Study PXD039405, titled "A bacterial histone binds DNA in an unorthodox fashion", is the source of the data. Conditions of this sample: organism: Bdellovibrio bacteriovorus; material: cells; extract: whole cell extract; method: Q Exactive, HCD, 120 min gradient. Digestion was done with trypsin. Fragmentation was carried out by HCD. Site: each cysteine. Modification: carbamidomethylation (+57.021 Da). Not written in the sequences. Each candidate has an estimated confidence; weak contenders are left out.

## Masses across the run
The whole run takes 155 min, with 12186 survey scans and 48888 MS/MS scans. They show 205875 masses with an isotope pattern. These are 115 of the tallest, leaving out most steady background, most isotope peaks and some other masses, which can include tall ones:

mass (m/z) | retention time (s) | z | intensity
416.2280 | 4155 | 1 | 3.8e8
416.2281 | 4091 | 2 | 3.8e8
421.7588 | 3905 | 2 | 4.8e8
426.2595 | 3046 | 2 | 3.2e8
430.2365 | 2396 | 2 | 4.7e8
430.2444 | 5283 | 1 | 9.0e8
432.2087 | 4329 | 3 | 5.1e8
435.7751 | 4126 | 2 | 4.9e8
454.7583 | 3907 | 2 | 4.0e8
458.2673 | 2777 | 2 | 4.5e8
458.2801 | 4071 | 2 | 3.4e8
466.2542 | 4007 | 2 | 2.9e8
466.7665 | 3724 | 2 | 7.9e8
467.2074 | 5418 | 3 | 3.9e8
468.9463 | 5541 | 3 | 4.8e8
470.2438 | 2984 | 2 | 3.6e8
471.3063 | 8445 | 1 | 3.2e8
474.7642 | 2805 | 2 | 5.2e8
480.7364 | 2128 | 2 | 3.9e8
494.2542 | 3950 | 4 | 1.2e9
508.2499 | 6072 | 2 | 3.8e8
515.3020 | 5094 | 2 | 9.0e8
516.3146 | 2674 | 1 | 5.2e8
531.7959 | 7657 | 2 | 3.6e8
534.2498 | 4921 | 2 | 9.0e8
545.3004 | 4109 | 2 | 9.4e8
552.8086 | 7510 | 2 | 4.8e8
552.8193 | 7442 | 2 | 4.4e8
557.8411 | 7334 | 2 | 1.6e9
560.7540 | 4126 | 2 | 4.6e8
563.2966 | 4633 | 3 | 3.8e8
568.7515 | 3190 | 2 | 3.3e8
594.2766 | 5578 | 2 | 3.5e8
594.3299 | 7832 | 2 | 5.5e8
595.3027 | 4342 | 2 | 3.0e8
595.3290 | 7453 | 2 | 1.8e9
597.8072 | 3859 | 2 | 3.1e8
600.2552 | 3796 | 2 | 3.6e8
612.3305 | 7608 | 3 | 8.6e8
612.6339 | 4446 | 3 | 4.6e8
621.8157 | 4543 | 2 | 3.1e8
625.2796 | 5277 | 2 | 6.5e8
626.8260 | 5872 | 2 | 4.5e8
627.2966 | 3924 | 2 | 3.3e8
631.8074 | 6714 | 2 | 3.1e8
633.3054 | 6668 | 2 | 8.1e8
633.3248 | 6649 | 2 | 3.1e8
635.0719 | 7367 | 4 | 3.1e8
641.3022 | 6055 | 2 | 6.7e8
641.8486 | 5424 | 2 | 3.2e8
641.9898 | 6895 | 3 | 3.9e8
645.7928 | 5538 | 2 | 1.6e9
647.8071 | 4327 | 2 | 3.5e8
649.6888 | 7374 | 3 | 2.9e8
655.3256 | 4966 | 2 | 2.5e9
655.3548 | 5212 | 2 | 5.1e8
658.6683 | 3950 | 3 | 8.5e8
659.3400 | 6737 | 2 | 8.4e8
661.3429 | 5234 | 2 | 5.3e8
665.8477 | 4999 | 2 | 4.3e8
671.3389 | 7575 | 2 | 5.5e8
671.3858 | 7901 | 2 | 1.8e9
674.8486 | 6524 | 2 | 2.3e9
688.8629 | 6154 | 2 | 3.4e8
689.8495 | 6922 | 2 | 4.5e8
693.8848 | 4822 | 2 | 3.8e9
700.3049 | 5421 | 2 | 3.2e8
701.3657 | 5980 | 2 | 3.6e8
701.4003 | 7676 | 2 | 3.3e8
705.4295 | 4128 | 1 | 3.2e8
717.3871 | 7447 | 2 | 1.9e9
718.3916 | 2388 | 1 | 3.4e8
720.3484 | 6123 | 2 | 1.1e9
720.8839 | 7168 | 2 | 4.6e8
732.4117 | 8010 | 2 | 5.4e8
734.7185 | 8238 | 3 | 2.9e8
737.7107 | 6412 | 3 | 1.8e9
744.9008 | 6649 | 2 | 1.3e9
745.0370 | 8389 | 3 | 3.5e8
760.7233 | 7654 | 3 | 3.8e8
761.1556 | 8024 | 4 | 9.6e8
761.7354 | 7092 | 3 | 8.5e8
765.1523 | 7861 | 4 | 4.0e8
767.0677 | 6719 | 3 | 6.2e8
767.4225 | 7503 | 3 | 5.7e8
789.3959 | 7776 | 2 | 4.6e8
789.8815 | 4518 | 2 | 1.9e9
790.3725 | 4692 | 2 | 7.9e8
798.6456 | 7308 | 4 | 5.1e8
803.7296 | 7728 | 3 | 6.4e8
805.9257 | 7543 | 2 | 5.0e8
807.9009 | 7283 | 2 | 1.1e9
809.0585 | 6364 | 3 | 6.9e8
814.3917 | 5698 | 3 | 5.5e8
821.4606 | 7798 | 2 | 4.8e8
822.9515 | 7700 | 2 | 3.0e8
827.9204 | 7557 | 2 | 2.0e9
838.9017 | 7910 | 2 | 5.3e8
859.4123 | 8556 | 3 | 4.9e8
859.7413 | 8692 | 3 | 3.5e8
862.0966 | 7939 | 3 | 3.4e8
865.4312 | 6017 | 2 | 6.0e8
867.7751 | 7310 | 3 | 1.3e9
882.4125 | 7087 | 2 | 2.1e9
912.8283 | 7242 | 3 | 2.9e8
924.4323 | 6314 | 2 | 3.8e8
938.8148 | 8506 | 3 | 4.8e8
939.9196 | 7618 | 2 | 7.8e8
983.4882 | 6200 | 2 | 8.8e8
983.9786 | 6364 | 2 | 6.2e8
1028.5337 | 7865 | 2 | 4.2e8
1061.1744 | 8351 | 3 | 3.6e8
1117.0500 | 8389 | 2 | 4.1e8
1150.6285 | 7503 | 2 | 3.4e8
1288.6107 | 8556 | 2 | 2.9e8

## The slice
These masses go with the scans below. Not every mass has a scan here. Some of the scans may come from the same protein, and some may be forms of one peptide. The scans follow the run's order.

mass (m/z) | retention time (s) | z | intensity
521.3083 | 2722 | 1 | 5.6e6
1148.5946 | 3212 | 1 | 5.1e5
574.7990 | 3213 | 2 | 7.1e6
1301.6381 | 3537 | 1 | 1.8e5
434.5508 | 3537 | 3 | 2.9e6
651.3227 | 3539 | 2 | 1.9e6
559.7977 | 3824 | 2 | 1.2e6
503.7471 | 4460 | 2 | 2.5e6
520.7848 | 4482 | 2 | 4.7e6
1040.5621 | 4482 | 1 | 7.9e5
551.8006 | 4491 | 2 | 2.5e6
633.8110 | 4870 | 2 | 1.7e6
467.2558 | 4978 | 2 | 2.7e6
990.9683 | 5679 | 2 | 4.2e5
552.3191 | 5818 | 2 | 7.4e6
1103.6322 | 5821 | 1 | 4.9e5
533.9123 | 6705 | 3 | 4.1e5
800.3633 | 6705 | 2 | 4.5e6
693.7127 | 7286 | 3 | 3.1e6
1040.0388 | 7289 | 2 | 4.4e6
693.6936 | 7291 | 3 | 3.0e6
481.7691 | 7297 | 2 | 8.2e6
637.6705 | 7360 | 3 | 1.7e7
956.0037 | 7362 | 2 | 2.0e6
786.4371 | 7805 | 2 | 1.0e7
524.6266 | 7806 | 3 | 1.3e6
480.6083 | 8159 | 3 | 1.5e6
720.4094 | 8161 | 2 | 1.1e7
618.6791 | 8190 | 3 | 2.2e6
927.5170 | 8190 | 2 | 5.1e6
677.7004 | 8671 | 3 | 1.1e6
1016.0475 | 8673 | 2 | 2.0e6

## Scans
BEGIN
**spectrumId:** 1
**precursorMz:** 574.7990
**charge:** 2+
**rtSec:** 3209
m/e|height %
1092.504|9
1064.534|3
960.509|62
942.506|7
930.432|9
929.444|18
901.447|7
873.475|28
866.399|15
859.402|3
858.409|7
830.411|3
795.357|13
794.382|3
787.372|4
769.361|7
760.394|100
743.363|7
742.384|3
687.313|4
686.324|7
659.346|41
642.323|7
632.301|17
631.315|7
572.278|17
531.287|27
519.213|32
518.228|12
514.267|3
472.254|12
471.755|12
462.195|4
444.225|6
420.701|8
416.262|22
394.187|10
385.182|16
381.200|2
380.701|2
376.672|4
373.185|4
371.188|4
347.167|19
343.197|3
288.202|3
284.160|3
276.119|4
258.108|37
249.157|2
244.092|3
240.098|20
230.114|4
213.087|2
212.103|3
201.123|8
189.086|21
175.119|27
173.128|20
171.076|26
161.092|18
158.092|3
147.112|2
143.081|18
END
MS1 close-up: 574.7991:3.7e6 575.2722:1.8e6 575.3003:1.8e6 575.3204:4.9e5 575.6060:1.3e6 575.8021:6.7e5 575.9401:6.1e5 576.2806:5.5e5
Fragment matches: 175.119 = y1, 288.202 = y2, 416.262 = y3, 531.287 = y4, 659.346 = y5, 760.394 = y6, 380.701 = y6++, 873.475 = y7, 960.509 = y8, 189.086 = b2, 276.119 = b3, 158.092 = y1-NH3, 642.323 = y5-NH3, 742.384 = y6-H2O, 743.363 = y6-NH3, 942.506 = y8-H2O, 471.755 = y8-H2O++, 171.076 = b2-H2O, 258.108 = b3-H2O, 371.188 = b4-H2O, 161.092 = a2, 173.128 = SL-CO internal, 201.123 = SL internal, 212.103 = TQ-H2O internal, 230.114 = TQ internal, 244.092 = QD internal, 343.197 = LTQ internal, 472.254 = y8-H2O++ isotope
Best hit: STSLTQDQIR
Estimated probability: 0.99

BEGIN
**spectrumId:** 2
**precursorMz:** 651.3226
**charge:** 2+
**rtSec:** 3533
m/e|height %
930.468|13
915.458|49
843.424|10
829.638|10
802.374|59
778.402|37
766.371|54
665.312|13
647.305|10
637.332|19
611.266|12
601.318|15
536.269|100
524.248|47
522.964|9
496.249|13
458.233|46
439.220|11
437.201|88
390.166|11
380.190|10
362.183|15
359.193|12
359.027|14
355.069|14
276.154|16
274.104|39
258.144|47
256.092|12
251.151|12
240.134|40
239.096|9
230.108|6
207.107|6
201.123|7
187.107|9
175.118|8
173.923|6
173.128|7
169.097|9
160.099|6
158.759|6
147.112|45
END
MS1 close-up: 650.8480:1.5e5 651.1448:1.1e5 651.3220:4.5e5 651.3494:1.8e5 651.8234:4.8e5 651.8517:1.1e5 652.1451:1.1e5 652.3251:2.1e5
Fragment matches: 147.112 = y1, 276.154 = y2, 439.220 = y3, 536.269 = y4, 665.312 = y5, 778.402 = y6, 915.458 = y7, 458.233 = y7++, 274.104 = b3, 524.248 = b5, 637.332 = b6, 766.371 = b7, 258.144 = y2-H2O, 647.305 = y5-H2O, 256.092 = b3-H2O, 496.249 = a5, 251.151 = IH internal, 362.183 = HIE-H2O internal, 380.190 = HIE internal, 390.166 = EPY internal
Best hit: ASDIHIEPYEK
Estimated probability: 0.99

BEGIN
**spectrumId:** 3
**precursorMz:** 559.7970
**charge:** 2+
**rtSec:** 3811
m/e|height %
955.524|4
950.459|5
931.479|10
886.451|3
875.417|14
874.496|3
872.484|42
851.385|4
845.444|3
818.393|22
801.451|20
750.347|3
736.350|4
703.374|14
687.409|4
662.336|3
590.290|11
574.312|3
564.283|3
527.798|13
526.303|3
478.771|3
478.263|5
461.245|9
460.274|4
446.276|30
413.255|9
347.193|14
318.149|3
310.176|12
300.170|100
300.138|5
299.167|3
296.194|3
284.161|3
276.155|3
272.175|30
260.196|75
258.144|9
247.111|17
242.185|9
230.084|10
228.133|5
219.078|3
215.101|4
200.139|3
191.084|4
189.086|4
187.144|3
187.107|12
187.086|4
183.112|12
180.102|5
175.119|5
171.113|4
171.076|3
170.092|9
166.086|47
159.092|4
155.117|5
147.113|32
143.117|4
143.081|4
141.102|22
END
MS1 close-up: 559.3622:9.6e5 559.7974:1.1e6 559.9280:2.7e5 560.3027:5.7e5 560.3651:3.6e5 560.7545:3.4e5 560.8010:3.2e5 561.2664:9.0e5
Fragment matches: 147.113 = y1, 276.155 = y2, 347.193 = y3, 460.274 = y4, 574.312 = y5, 687.409 = y6, 801.451 = y7, 872.484 = y8, 247.111 = b2, 318.149 = b3, 258.144 = y2-H2O, 955.524 = y9-CH4SO, 183.112 = b2-CH4SO, 300.138 = b3-H2O, 527.798 = parent-CH4SO++
Best hit: VM[Oxidation]ANLNIAEK
Estimated probability: 0.99
Probable co-eluting peptide: STLDLETGQR (2+, m/z 560.28): 175.119 = y1, 189.086 = b2, 461.245 = y4, 590.290 = y5, 703.374 = y6, 931.479 = y8

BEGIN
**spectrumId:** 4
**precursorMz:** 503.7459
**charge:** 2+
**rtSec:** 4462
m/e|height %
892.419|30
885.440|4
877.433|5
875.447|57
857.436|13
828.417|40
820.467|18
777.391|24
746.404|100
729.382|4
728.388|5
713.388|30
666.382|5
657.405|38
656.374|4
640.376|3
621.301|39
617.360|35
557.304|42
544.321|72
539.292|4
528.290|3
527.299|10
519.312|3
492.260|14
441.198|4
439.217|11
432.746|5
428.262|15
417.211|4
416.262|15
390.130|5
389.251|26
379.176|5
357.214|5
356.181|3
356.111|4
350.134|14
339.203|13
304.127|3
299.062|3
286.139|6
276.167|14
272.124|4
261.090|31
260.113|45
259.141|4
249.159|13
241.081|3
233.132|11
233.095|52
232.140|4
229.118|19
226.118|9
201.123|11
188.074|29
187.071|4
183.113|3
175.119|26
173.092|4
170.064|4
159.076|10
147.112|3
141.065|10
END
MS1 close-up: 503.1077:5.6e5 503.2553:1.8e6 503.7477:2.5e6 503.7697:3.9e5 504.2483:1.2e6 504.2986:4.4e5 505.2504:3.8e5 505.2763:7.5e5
Fragment matches: 175.119 = y1, 276.167 = y2, 389.251 = y3, 617.360 = y5, 746.404 = y6, 875.447 = y7, 261.090 = b2, 390.130 = b3, 259.141 = y2-NH3, 728.388 = y6-H2O, 729.382 = y6-NH3, 857.436 = y7-H2O, 233.095 = a2
Best hit: MEEDILTR
Estimated probability: 0.99
Probable co-eluting peptide: ADYIQQLR (2+, m/z 503.77): 187.071 = b2, 350.134 = b3, 416.262 = y3, 544.321 = y4, 657.405 = y5, 820.467 = y6

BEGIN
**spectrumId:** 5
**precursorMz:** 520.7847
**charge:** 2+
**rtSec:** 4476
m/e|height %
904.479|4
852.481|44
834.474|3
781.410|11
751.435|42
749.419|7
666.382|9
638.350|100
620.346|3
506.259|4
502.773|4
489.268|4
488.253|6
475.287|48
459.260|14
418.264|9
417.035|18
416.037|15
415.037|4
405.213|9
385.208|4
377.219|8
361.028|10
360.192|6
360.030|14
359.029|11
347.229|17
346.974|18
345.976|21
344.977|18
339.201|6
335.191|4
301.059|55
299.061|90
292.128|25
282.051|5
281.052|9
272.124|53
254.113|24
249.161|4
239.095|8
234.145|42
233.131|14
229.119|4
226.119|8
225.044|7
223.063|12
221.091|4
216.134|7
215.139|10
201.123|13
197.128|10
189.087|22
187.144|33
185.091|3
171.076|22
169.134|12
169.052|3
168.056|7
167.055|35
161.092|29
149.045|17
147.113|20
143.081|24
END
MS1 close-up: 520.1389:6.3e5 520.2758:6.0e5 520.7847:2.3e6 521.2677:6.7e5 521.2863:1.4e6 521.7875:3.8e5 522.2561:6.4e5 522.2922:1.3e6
Fragment matches: 147.113 = y1, 234.145 = y2, 347.229 = y3, 418.264 = y4, 475.287 = y5, 638.350 = y6, 751.435 = y7, 852.481 = y8, 189.087 = b2, 216.134 = y2-H2O, 834.474 = y8-H2O, 171.076 = b2-H2O, 272.124 = b3-H2O, 385.208 = b4-H2O, 161.092 = a2, 187.144 = TL-CO internal, 197.128 = TL-H2O internal, 201.123 = LS internal, 215.139 = TL internal, 221.091 = YG internal, 292.128 = YGA internal, 405.213 = LYGA internal
Best hit: STTLYGALSK
Estimated probability: 0.99

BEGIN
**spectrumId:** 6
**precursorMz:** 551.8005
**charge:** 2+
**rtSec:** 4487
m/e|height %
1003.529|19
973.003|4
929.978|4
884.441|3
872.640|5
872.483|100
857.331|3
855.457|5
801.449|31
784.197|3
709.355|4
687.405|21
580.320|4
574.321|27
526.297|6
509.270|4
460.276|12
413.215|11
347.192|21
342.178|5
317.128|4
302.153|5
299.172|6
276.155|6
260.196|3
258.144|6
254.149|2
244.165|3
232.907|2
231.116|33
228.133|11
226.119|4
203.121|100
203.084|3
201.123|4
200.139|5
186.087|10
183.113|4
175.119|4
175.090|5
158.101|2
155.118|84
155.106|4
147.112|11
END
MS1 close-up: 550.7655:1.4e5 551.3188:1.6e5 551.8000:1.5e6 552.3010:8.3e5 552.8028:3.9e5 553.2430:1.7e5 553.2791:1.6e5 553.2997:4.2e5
Relative to scan 3, this peptide measures about 15.99 Da lighter. Shared peaks include that scan's y1, y2, y3, y4, y5, y6, y7 and y8. Shifted by that mass: scan 3's b2 to 231.116, b3 to 302.153.
Fragment matches: 147.112 = y1, 276.155 = y2, 347.192 = y3, 460.276 = y4, 574.321 = y5, 687.405 = y6, 801.449 = y7, 872.483 = y8, 1003.529 = y9, 231.116 = b2, 302.153 = b3, 258.144 = y2-H2O, 855.457 = y8-NH3, 203.121 = a2, 175.090 = MA-CO internal, 186.087 = AN internal, 200.139 = NL-CO internal, 203.084 = MA internal, 228.133 = NL internal, 299.172 = ANL internal, 317.128 = MAN internal, 342.178 = NLN internal, 413.215 = ANLN internal
Best hit: VMANLNIAEK
Estimated probability: 0.99

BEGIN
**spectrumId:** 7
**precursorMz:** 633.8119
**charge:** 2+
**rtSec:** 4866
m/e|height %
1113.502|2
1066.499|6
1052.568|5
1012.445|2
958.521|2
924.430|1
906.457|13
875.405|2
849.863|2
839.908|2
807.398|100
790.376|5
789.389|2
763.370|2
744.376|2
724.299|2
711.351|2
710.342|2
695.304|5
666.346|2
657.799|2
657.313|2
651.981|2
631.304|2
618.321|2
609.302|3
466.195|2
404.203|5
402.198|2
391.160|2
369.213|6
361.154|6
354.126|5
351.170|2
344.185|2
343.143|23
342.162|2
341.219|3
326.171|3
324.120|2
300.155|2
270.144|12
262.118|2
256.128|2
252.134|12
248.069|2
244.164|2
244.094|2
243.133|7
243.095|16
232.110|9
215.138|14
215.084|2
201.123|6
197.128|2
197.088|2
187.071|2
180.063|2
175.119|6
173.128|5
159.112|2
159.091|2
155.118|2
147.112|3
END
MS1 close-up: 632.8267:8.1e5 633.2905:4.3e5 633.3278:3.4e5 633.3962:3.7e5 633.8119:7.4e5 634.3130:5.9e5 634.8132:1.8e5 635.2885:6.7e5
Fragment matches: 175.119 = y1, 609.302 = y5, 710.342 = y6, 807.398 = y7, 404.203 = y7++, 906.457 = y8, 1066.499 = y9, 201.123 = b2, 361.154 = b3, 789.389 = y7-H2O, 790.376 = y7-NH3, 343.143 = b3-H2O, 173.128 = a2, 187.071 = GE internal, 197.128 = VP internal, 248.069 = SC internal, 300.155 = PTT internal
Best hit: LSCVPTTFGER
Estimated probability: 0.99

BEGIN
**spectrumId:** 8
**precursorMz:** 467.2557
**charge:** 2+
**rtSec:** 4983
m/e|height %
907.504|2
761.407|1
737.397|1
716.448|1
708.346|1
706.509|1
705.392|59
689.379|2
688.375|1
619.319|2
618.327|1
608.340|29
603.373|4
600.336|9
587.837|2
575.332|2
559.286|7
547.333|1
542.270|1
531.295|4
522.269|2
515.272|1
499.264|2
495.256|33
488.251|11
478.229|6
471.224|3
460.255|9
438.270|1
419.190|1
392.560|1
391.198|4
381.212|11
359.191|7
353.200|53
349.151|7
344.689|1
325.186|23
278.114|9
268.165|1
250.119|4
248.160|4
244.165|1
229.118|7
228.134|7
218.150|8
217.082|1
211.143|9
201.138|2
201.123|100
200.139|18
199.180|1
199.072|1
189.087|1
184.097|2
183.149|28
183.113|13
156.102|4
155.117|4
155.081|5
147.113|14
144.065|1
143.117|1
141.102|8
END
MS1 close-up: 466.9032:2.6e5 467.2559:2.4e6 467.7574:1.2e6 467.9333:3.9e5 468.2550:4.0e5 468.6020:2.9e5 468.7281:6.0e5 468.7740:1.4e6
Fragment matches: 147.113 = y1, 218.150 = y2, 381.212 = y3, 495.256 = y4, 608.340 = y5, 705.392 = y6, 353.200 = y6++, 229.118 = b2, 200.139 = y2-H2O, 478.229 = y4-NH3, 344.689 = y6-NH3++, 201.123 = a2, 183.149 = LP-CO internal, 211.143 = LP internal, 250.119 = NY-CO internal, 278.114 = NY internal, 349.151 = NYA internal, 391.198 = INY internal, 438.270 = LPIN internal, 488.251 = PINY internal, 559.286 = PINYA internal
Best hit: DLPINYAK
Estimated probability: 0.70
Other contenders: DIPINYAK (prob. 0.25)
I/L variants: identical fragment masses.
Probable co-eluting peptide: NLPGIGLHPNLEK (3+, m/z 467.93): 228.134 = b2, 325.186 = b3, 600.336 = y5, 737.397 = y6, 907.504 = y8

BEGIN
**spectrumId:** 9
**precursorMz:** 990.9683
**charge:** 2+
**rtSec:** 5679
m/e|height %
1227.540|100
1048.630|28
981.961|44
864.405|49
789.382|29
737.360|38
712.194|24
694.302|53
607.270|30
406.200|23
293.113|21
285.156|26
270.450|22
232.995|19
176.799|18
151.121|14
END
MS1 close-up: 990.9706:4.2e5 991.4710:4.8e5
Fragment matches: 607.270 = y6, 694.302 = y7, 864.405 = y9, 1227.540 = y12, 285.156 = b3, 789.382 = y8-H2O, 737.360 = b7-NH3, 981.961 = parent-H2O++
Best hit: QGVQNNLSFEGLSSSNDGK
Estimated probability: 0.90

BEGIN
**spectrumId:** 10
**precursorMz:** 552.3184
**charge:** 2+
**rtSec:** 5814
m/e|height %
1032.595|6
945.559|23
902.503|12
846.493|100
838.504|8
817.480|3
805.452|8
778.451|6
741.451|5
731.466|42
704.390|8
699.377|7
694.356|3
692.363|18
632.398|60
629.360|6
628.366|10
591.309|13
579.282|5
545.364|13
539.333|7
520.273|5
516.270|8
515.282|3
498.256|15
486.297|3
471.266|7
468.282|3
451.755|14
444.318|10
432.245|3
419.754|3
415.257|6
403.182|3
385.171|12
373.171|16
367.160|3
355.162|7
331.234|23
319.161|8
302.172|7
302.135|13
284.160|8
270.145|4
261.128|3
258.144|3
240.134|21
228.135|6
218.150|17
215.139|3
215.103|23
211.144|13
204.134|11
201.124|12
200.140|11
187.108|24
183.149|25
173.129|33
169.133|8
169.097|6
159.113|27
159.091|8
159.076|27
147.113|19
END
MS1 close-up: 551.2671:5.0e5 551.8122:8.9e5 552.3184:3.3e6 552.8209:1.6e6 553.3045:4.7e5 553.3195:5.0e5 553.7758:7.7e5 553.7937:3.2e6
Fragment matches: 147.113 = y1, 218.150 = y2, 331.234 = y3, 444.318 = y4, 545.364 = y5, 632.398 = y6, 731.466 = y7, 846.493 = y8, 945.559 = y9, 1032.595 = y10, 159.076 = b2, 258.144 = b3, 373.171 = b4, 200.140 = y2-H2O, 201.124 = y2-NH3, 240.134 = b3-H2O, 355.162 = b4-H2O, 159.113 = SV-CO internal, 169.097 = SV-H2O internal, 187.108 = SV internal, 215.103 = VD internal, 215.139 = TI internal, 284.160 = STI-H2O internal, 302.135 = SVD internal, 302.172 = STI internal, 403.182 = DVST internal, 415.257 = STIL internal
Best hit: ASVDVSTILAK
Estimated probability: 0.99

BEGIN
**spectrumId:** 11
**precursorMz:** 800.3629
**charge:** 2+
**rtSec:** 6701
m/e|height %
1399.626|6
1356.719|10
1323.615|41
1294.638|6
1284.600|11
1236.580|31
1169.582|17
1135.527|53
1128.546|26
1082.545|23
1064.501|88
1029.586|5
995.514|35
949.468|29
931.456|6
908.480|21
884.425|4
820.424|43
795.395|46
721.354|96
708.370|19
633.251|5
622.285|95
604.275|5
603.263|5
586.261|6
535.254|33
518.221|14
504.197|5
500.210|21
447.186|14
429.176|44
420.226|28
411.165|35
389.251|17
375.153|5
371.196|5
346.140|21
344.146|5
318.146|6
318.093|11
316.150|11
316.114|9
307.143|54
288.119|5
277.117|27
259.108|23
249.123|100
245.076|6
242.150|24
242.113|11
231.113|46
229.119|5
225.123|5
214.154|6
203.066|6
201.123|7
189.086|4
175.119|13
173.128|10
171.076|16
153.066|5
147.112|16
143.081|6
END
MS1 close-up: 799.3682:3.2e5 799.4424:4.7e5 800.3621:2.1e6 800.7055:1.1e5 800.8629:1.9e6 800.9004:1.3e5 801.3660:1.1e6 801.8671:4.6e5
Fragment matches: 147.112 = y1, 307.143 = y2, 420.226 = y3, 535.254 = y4, 622.285 = y5, 721.354 = y6, 820.424 = y7, 949.468 = y8, 1064.501 = y9, 1135.527 = y10, 1236.580 = y11, 1323.615 = y12, 277.117 = b2, 604.275 = y5-H2O, 931.456 = y8-H2O, 259.108 = b2-H2O, 346.140 = b3-H2O, 447.186 = b4-H2O, 518.221 = b5-H2O, 633.251 = b6-H2O, 249.123 = a2, 171.076 = ST-H2O internal, 189.086 = ST internal, 203.066 = SD internal, 229.119 = EV internal, 245.076 = DE internal, 288.119 = TAD internal, 316.114 = ADE internal, 344.146 = DEV internal, 375.153 = STAD internal
Best hit: EFSTADEVVSDLCK
Estimated probability: 0.99
Probable co-eluting peptide: LSDDSSSLSGFDLTR (2+, m/z 800.38): 175.119 = y1, 201.123 = b2, 316.150 = b3, 389.251 = y3, 708.370 = y6, 795.395 = y7, 908.480 = y8, 995.514 = y9, 1082.545 = y10, 1169.582 = y11, 1284.600 = y12, 1399.626 = y13

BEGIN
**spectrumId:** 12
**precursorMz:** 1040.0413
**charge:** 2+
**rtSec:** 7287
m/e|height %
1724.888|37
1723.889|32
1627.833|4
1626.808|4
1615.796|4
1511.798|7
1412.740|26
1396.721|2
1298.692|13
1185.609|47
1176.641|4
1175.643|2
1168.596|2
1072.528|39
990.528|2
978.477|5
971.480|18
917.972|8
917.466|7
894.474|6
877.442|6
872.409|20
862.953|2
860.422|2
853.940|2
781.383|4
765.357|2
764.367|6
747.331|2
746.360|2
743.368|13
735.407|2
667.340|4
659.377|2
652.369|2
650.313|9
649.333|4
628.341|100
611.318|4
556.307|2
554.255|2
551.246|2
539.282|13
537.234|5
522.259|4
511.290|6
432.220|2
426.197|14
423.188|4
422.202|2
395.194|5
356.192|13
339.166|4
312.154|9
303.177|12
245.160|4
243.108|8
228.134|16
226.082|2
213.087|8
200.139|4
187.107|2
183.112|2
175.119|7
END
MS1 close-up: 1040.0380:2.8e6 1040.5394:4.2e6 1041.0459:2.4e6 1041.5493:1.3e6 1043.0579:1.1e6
Fragment matches: 175.119 = y1, 303.177 = y2, 432.220 = y3, 628.341 = y5, 743.368 = y6, 872.409 = y7, 971.480 = y8, 1072.528 = y9, 1185.609 = y10, 1298.692 = y11, 1412.740 = y12, 1511.798 = y13, 1723.889 = y15, 228.134 = b2, 356.192 = b3, 667.340 = b6, 781.383 = b7, 894.474 = b8, 611.318 = y5-NH3, 853.940 = y15-NH3++, 917.466 = y16-H2O++, 339.166 = b3-NH3, 551.246 = b5-NH3, 649.333 = b6-H2O, 650.313 = b6-NH3, 877.442 = b8-NH3, 990.528 = b9-NH3, 200.139 = a2, 213.087 = PD internal, 243.108 = NQ internal, 312.154 = PDV internal, 426.197 = PDVN internal, 539.282 = PDVNI internal, 652.369 = PDVNIL internal, 917.972 = y16-H2O++ isotope, 1724.888 = y15 isotope
Best hit: LNQPDVNILTVEDPVEQR
Estimated probability: 0.99

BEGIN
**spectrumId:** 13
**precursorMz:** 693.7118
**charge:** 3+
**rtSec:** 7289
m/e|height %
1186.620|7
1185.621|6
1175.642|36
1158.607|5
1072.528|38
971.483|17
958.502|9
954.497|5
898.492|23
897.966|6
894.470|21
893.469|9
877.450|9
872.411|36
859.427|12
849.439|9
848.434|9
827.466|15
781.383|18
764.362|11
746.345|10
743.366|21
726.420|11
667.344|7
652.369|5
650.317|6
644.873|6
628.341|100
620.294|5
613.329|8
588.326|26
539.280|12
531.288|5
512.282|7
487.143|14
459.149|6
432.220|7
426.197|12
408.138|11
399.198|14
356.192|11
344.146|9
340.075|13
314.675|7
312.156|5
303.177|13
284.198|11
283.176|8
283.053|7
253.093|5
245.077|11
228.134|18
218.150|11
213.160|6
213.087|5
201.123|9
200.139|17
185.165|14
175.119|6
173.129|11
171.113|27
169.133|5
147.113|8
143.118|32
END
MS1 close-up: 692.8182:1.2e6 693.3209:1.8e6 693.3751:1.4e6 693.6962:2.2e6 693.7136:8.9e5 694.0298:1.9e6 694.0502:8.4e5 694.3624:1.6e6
Fragment matches: 175.119 = y1, 303.177 = y2, 432.220 = y3, 531.288 = y4, 628.341 = y5, 314.675 = y5++, 743.366 = y6, 872.411 = y7, 971.483 = y8, 1072.528 = y9, 1185.621 = y10, 228.134 = b2, 200.139 = a2, 312.156 = PDV internal, 344.146 = VED internal, 426.197 = PDVN internal, 539.280 = PDVNI internal, 652.369 = PDVNIL internal, 1186.620 = y10 isotope
Best hit: LNKPDVNILTVEDPVEQR
Estimated probability: 0.90

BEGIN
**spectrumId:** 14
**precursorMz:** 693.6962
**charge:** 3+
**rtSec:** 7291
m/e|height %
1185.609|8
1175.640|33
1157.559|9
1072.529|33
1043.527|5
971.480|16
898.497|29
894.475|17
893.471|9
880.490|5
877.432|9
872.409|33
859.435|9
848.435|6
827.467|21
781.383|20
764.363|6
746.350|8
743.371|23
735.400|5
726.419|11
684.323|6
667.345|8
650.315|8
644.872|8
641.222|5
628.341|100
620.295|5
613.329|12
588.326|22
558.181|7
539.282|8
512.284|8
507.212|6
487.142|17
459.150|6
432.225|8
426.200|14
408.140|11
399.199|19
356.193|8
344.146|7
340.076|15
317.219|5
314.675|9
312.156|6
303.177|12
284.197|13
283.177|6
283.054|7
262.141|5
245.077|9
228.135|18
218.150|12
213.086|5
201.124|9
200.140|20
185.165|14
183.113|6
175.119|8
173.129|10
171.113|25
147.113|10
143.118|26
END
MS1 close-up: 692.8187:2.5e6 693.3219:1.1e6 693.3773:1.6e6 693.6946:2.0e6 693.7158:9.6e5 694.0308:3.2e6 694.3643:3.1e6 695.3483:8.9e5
The same neutral mass as scan 12, in a different charge state and at about the same time. Shared peaks include scan 12's y2, y3, y5, y6, y7, y8, y9 and y10.
Fragment matches: 175.119 = y1, 303.177 = y2, 432.225 = y3, 628.341 = y5, 314.675 = y5++, 743.371 = y6, 872.409 = y7, 971.480 = y8, 1072.529 = y9, 1185.609 = y10, 228.135 = b2, 356.193 = b3, 667.345 = b6, 781.383 = b7, 894.475 = b8, 650.315 = b6-NH3, 764.363 = b7-NH3, 877.432 = b8-NH3, 200.140 = a2, 173.129 = TV-CO internal, 183.113 = TV-H2O internal, 201.124 = TV internal, 213.086 = PD internal, 245.077 = ED internal, 312.156 = PDV internal, 344.146 = VED internal, 426.200 = PDVN internal, 539.282 = PDVNI internal
Best hit: LNQPDVNILTVEDPVEQR
Estimated probability: 0.99

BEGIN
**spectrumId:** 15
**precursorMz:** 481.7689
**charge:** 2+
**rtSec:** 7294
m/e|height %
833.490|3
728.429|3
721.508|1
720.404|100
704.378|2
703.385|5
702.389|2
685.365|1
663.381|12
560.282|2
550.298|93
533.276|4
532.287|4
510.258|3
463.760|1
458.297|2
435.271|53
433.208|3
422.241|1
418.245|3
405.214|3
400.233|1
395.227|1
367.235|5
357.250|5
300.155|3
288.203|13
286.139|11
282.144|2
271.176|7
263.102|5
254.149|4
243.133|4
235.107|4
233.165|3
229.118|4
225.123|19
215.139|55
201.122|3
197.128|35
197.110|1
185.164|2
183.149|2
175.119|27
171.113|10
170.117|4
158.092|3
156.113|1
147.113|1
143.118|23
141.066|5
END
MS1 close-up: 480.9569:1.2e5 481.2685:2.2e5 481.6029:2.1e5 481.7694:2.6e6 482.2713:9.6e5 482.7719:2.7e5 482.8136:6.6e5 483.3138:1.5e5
Fragment matches: 175.119 = y1, 288.203 = y2, 435.271 = y3, 550.298 = y4, 663.381 = y5, 720.404 = y6, 833.490 = y7, 243.133 = b2, 300.155 = b3, 158.092 = y1-NH3, 271.176 = y2-NH3, 418.245 = y3-NH3, 532.287 = y4-H2O, 533.276 = y4-NH3, 702.389 = y6-H2O, 225.123 = b2-H2O, 282.144 = b3-H2O, 395.227 = b4-H2O, 510.258 = b5-H2O, 215.139 = a2, 143.118 = LG-CO internal, 171.113 = LG internal, 201.122 = LD-CO internal, 229.118 = LD internal, 235.107 = DF-CO internal, 263.102 = DF internal, 286.139 = GLD internal, 433.208 = GLDF internal
Best hit: ELGLDFIR
Estimated probability: 0.99

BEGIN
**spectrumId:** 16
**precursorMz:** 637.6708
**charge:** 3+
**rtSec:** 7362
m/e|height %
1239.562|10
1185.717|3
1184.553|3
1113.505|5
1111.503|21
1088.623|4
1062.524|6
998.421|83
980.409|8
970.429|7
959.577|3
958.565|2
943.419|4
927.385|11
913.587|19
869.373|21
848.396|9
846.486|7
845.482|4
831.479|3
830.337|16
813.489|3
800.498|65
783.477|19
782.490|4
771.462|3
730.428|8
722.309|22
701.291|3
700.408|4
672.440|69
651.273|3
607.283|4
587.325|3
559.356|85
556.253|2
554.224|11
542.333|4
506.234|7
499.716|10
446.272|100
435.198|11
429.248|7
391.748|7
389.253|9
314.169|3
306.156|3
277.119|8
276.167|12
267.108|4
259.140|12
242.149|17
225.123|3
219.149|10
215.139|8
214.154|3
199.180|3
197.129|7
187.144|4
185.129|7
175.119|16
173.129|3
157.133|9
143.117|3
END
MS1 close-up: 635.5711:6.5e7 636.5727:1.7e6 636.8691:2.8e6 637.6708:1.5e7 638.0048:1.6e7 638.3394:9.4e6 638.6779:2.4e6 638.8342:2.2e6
Fragment matches: 175.119 = y1, 276.167 = y2, 389.253 = y3, 446.272 = y4, 559.356 = y5, 672.440 = y6, 800.498 = y7, 913.587 = y8, 306.156 = b3, 435.198 = b4, 506.234 = b5, 607.283 = b6, 722.309 = b7, 869.373 = b8, 998.421 = b9, 499.716 = b9++, 1111.503 = b10, 556.253 = b10++, 1239.562 = b11, 259.140 = y2-NH3, 429.248 = y4-NH3, 542.333 = y5-NH3, 782.490 = y7-H2O, 783.477 = y7-NH3, 391.748 = y7-H2O++, 980.409 = b9-H2O, 970.429 = a9, 187.144 = IT-CO internal, 197.129 = IT-H2O internal, 214.154 = IQ-CO internal, 215.139 = IT internal, 242.149 = IQ internal, 267.108 = HE internal, 277.119 = FE internal, 651.273 = PHEATD internal
Best hit: APHEATDFEIQLLGITR
Estimated probability: 0.99

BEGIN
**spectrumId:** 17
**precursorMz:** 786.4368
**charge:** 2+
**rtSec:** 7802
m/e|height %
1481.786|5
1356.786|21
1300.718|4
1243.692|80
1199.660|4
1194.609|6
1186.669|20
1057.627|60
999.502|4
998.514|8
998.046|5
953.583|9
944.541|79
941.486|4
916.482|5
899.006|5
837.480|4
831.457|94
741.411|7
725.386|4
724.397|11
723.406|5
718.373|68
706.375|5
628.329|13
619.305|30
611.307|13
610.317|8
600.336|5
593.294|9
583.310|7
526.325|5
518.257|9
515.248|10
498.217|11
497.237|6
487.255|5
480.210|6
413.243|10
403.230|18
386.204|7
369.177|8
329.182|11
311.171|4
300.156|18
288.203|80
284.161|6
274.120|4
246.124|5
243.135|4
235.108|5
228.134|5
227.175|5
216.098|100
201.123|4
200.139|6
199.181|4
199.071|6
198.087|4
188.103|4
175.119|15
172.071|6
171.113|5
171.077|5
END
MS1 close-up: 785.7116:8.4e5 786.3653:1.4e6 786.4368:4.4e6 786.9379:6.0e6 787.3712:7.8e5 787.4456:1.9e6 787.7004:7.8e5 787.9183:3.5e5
Fragment matches: 175.119 = y1, 288.203 = y2, 403.230 = y3, 518.257 = y4, 619.305 = y5, 718.373 = y6, 831.457 = y7, 944.541 = y8, 1057.627 = y9, 1186.669 = y10, 1243.692 = y11, 1356.786 = y12, 216.098 = b2, 329.182 = b3, 386.204 = b4, 515.248 = b5, 628.329 = b6, 741.411 = b7, 198.087 = b2-H2O, 199.071 = b2-NH3, 311.171 = b3-H2O, 369.177 = b4-NH3, 497.237 = b5-H2O, 498.217 = b5-NH3, 610.317 = b6-H2O, 611.307 = b6-NH3, 723.406 = b7-H2O, 837.480 = b8-NH3, 188.103 = a2, 487.255 = a5, 600.336 = a6, 171.113 = IG internal, 199.181 = LL-CO internal, 200.139 = NI-CO internal, 201.123 = VT internal, 227.175 = LL internal, 228.134 = NI internal, 243.135 = EL internal, 300.156 = IGE internal, 413.243 = IGEL internal
Best hit: TNIGELLIVTDDIR
Estimated probability: 0.99

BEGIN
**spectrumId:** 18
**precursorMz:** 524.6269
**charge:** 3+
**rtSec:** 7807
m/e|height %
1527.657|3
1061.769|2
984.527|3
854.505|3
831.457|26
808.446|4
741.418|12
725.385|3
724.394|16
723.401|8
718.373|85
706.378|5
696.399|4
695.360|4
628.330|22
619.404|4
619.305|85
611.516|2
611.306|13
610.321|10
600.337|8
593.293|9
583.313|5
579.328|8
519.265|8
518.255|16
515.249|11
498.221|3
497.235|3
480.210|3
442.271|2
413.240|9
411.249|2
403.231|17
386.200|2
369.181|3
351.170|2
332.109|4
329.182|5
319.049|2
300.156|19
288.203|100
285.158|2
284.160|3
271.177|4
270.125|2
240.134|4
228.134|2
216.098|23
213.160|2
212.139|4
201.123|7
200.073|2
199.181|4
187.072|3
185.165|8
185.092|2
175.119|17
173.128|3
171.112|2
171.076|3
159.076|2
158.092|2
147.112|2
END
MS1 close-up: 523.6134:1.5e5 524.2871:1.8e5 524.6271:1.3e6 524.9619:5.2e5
Same neutral mass as scan 17, in a different charge state and at about the same time. Recurring here: scan 17's b7, y1, y2, y3, y4, y5, y6 and y7.
Fragment matches: 175.119 = y1, 288.203 = y2, 403.231 = y3, 518.255 = y4, 619.305 = y5, 718.373 = y6, 831.457 = y7, 216.098 = b2, 329.182 = b3, 386.200 = b4, 515.249 = b5, 628.330 = b6, 741.418 = b7, 854.505 = b8, 158.092 = y1-NH3, 271.177 = y2-NH3, 369.181 = b4-NH3, 497.235 = b5-H2O, 498.221 = b5-NH3, 610.321 = b6-H2O, 611.306 = b6-NH3, 723.401 = b7-H2O, 724.394 = b7-NH3, 600.337 = a6, 159.076 = GE-CO internal, 171.112 = IG internal, 173.128 = VT-CO internal, 185.165 = IV-CO internal, 187.072 = GE internal, 201.123 = VT internal, 213.160 = IV internal, 228.134 = NI internal, 285.158 = NIG internal, 300.156 = IGE internal, 332.109 = TDD internal, 413.240 = IGEL internal
Best hit: TNIGELLIVTDDIR
Estimated probability: 0.99

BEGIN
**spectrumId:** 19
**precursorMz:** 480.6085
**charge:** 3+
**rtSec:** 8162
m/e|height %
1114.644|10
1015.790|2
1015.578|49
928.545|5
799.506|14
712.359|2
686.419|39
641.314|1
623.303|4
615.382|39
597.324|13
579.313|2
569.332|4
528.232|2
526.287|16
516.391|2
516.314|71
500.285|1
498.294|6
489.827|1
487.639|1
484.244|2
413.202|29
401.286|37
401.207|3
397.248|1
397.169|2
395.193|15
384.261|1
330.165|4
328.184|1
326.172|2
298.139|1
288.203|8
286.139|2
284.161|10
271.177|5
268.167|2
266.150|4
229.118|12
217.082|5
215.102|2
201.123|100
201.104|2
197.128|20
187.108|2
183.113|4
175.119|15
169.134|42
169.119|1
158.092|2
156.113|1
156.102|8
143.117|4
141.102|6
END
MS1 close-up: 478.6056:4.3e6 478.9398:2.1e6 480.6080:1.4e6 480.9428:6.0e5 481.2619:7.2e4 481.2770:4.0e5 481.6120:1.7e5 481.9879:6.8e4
Fragment matches: 175.119 = y1, 288.203 = y2, 401.286 = y3, 516.314 = y4, 615.382 = y5, 686.419 = y6, 799.506 = y7, 928.545 = y8, 1015.578 = y9, 1114.644 = y10, 229.118 = b2, 326.172 = b3, 641.314 = b6, 158.092 = y1-NH3, 271.177 = y2-NH3, 384.261 = y3-NH3, 623.303 = b6-H2O, 201.123 = a2, 169.134 = PV-CO internal, 187.108 = VS internal, 197.128 = PV internal, 215.102 = VD internal, 217.082 = SE internal, 266.150 = PVS-H2O internal, 284.161 = PVS internal, 286.139 = AVD internal, 328.184 = VDL internal, 330.165 = SEI internal, 413.202 = PVSE internal, 526.287 = PVSEI internal, 597.324 = PVSEIA internal
Best hit: DIPVSEIAVDLIR
Estimated probability: 0.99

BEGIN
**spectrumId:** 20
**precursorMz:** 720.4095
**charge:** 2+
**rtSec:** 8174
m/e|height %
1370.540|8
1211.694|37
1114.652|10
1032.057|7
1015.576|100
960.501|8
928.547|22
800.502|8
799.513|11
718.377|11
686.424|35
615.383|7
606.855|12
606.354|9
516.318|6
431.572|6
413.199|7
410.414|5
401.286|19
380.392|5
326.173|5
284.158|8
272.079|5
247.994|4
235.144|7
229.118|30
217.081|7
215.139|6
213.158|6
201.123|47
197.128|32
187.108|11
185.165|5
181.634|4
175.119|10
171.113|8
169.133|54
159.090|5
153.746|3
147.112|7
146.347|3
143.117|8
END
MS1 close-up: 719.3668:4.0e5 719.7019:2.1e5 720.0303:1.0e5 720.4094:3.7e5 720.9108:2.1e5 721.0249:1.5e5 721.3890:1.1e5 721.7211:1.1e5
The same neutral mass as scan 19, at another charge and at about the same time. Shared peaks include scan 19's y3, y4, y5, y6, y7, y8, y9 and y10.
Fragment matches: 175.119 = y1, 401.286 = y3, 516.318 = y4, 615.383 = y5, 686.424 = y6, 799.513 = y7, 928.547 = y8, 1015.576 = y9, 1114.652 = y10, 1211.694 = y11, 606.354 = y11++, 229.118 = b2, 326.173 = b3, 201.123 = a2, 143.117 = AV-CO internal, 169.133 = PV-CO internal, 171.113 = AV internal, 187.108 = VS internal, 197.128 = PV internal, 217.081 = SE internal, 284.158 = PVS internal, 606.855 = y11++ isotope
Best hit: DIPVSEIAVDLIR
Estimated probability: 0.99

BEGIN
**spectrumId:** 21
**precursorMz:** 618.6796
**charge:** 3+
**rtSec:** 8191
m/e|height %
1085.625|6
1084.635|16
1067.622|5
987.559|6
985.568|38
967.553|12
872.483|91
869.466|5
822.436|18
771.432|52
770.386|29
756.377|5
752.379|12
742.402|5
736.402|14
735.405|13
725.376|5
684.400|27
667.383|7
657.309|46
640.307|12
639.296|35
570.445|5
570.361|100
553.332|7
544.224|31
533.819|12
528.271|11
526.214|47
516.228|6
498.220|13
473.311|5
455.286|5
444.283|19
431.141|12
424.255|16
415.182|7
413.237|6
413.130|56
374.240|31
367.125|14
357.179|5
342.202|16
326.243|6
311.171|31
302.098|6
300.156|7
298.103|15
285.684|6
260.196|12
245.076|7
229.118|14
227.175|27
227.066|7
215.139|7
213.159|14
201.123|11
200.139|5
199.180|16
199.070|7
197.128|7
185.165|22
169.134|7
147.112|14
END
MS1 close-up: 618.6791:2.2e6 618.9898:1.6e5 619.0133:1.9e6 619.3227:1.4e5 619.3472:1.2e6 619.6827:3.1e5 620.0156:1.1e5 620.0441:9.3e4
Fragment matches: 147.112 = y1, 260.196 = y2, 374.240 = y3, 473.311 = y4, 570.361 = y5, 285.684 = y5++, 684.400 = y6, 771.432 = y7, 872.483 = y8, 985.568 = y9, 1084.635 = y10, 245.076 = b2, 431.141 = b4, 544.224 = b5, 657.309 = b6, 770.386 = b7, 869.466 = b8, 553.332 = y5-NH3, 667.383 = y6-NH3, 967.553 = y9-H2O, 533.819 = y10-H2O++, 227.066 = b2-H2O, 298.103 = b3-H2O, 413.130 = b4-H2O, 526.214 = b5-H2O, 639.296 = b6-H2O, 752.379 = b7-H2O, 516.228 = a5, 742.402 = a7, 169.134 = PV-CO internal, 185.165 = IV-CO internal, 197.128 = PV internal, 199.180 = LL-CO internal, 201.123 = DL-CO internal, 213.159 = IV internal, 215.139 = LT internal, 227.175 = LL internal, 229.118 = DL internal, 300.156 = ADL internal, 302.098 = DAD internal, 311.171 = NPV internal, 326.243 = LIV internal, 342.202 = DLL internal, 413.237 = ADLL internal, 415.182 = DADL internal, 424.255 = PVNL internal, 455.286 = DLLI internal
Best hit: EDADLLIVLTSNPVNLK
Estimated probability: 0.99

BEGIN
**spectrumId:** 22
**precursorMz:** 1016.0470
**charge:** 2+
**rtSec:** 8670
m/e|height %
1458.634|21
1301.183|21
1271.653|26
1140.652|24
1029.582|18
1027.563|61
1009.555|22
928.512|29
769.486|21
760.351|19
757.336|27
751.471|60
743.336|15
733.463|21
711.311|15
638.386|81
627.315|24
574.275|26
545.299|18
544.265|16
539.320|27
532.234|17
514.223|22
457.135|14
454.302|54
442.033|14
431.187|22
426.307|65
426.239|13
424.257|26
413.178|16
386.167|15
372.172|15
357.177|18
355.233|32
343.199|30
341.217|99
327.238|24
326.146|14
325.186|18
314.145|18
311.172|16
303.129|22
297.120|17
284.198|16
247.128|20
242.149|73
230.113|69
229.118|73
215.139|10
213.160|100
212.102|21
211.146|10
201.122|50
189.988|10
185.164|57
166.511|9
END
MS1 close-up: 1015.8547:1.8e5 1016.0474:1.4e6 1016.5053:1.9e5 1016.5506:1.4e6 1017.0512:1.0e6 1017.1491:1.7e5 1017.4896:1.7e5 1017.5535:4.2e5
Fragment matches: 247.128 = y2, 213.160 = b2, 284.198 = b3, 341.217 = b4, 454.302 = b5, 769.486 = b8, 1027.563 = b10, 1140.652 = b11, 229.118 = y2-H2O, 638.386 = b7-H2O, 751.471 = b8-H2O, 1009.555 = b10-H2O, 185.164 = a2, 426.307 = a5, 212.102 = TQ-H2O internal, 215.139 = IT internal, 230.113 = TQ internal, 242.149 = QL internal, 303.129 = TSN internal, 325.186 = TQL-H2O internal, 343.199 = TQL internal, 355.233 = LAGI internal, 357.177 = QLD internal, 431.187 = SNTQ internal
Best hit: VLAGITTIEELTSNTQLDI
Estimated probability: 0.90

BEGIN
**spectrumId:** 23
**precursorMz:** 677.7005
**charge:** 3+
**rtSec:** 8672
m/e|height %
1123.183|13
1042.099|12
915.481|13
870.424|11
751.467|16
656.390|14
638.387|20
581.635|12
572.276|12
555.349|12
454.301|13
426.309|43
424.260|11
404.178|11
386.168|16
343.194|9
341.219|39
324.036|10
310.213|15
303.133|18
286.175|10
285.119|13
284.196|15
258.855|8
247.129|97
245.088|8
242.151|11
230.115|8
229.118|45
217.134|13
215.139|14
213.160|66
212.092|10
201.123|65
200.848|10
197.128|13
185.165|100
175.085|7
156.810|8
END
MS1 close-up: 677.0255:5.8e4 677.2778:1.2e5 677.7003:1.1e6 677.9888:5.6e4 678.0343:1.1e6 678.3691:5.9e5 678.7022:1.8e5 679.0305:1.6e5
The same neutral mass as scan 22, at another charge and at about the same time. Shared peaks include scan 22's b2, b3, b4, b5 and y2.
Fragment matches: 247.129 = y2, 213.160 = b2, 284.196 = b3, 341.219 = b4, 454.301 = b5, 555.349 = b6, 229.118 = y2-H2O, 638.387 = b7-H2O, 751.467 = b8-H2O, 185.165 = a2, 426.309 = a5, 197.128 = IT-H2O internal, 215.139 = IT internal, 230.115 = TQ internal, 242.151 = QL internal, 404.178 = TSNT internal
Best hit: VLAGITTIEELTSNTQLDI
Estimated probability: 0.90

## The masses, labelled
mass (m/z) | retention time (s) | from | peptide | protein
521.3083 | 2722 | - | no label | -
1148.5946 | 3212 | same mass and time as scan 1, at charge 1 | STSLTQDQIR | protein-secreting ATPase (Q6MMN0)
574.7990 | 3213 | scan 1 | STSLTQDQIR | protein-secreting ATPase (Q6MMN0)
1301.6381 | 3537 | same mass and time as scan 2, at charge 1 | ASDIHIEPYEK | protein-secreting ATPase (Q6MMN0)
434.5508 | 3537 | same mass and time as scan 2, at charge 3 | ASDIHIEPYEK | protein-secreting ATPase (Q6MMN0)
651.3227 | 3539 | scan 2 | ASDIHIEPYEK | protein-secreting ATPase (Q6MMN0)
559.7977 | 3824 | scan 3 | VM[Oxidation]ANLNIAEK | protein-secreting ATPase (Q6MMN0)
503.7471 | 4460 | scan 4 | MEEDILTR | protein-secreting ATPase (Q6MMN0)
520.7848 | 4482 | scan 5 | STTLYGALSK | protein-secreting ATPase (Q6MMN0)
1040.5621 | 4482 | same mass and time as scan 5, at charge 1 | STTLYGALSK | protein-secreting ATPase (Q6MMN0)
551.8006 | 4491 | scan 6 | VMANLNIAEK | protein-secreting ATPase (Q6MMN0)
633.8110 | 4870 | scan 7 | LSCVPTTFGER | protein-secreting ATPase (Q6MMN0)
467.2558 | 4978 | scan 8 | DLPINYAK (I or L uncertain) | protein-secreting ATPase (Q6MMN0)
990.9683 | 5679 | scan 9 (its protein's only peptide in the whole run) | QGVQNNLSFEGLSSSNDGK | Phytase-like domain-containing protein (Q6MI76) (rests on one peptide)
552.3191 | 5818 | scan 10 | ASVDVSTILAK | protein-secreting ATPase (Q6MMN0)
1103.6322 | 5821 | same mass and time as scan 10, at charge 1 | ASVDVSTILAK | protein-secreting ATPase (Q6MMN0)
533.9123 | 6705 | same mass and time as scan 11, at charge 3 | EFSTADEVVSDLCK | protein-secreting ATPase (Q6MMN0)
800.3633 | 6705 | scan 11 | EFSTADEVVSDLCK | protein-secreting ATPase (Q6MMN0)
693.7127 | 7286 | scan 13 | LNKPDVNILTVEDPVEQR | a variant or close relative of protein-secreting ATPase (Q6MMN0)
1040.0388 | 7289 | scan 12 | LNQPDVNILTVEDPVEQR | protein-secreting ATPase (Q6MMN0)
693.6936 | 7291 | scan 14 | LNQPDVNILTVEDPVEQR | protein-secreting ATPase (Q6MMN0)
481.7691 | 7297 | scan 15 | ELGLDFIR | protein-secreting ATPase (Q6MMN0)
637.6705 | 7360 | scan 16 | APHEATDFEIQLLGITR | protein-secreting ATPase (Q6MMN0)
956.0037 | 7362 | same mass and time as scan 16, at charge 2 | APHEATDFEIQLLGITR | protein-secreting ATPase (Q6MMN0)
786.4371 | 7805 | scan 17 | TNIGELLIVTDDIR | protein-secreting ATPase (Q6MMN0)
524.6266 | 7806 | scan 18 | TNIGELLIVTDDIR | protein-secreting ATPase (Q6MMN0)
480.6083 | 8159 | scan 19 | DIPVSEIAVDLIR | protein-secreting ATPase (Q6MMN0)
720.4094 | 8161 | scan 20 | DIPVSEIAVDLIR | protein-secreting ATPase (Q6MMN0)
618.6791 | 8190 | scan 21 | EDADLLIVLTSNPVNLK | protein-secreting ATPase (Q6MMN0)
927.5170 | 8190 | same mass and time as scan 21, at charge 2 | EDADLLIVLTSNPVNLK | protein-secreting ATPase (Q6MMN0)
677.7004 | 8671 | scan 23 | VLAGITTIEELTSNTQLDI | protein-secreting ATPase (Q6MMN0)
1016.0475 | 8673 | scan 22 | VLAGITTIEELTSNTQLDI | protein-secreting ATPase (Q6MMN0)

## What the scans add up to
- Scans 1, 2, 3, 4, 5, 6, 7, 8, 10, 11, 12, 13, 14, 15, 16, 17, 18, 19, 20, 21, 22 and 23: 17 peptides of protein-secreting ATPase (Bd1596, Q6MMN0) or of its close relatives.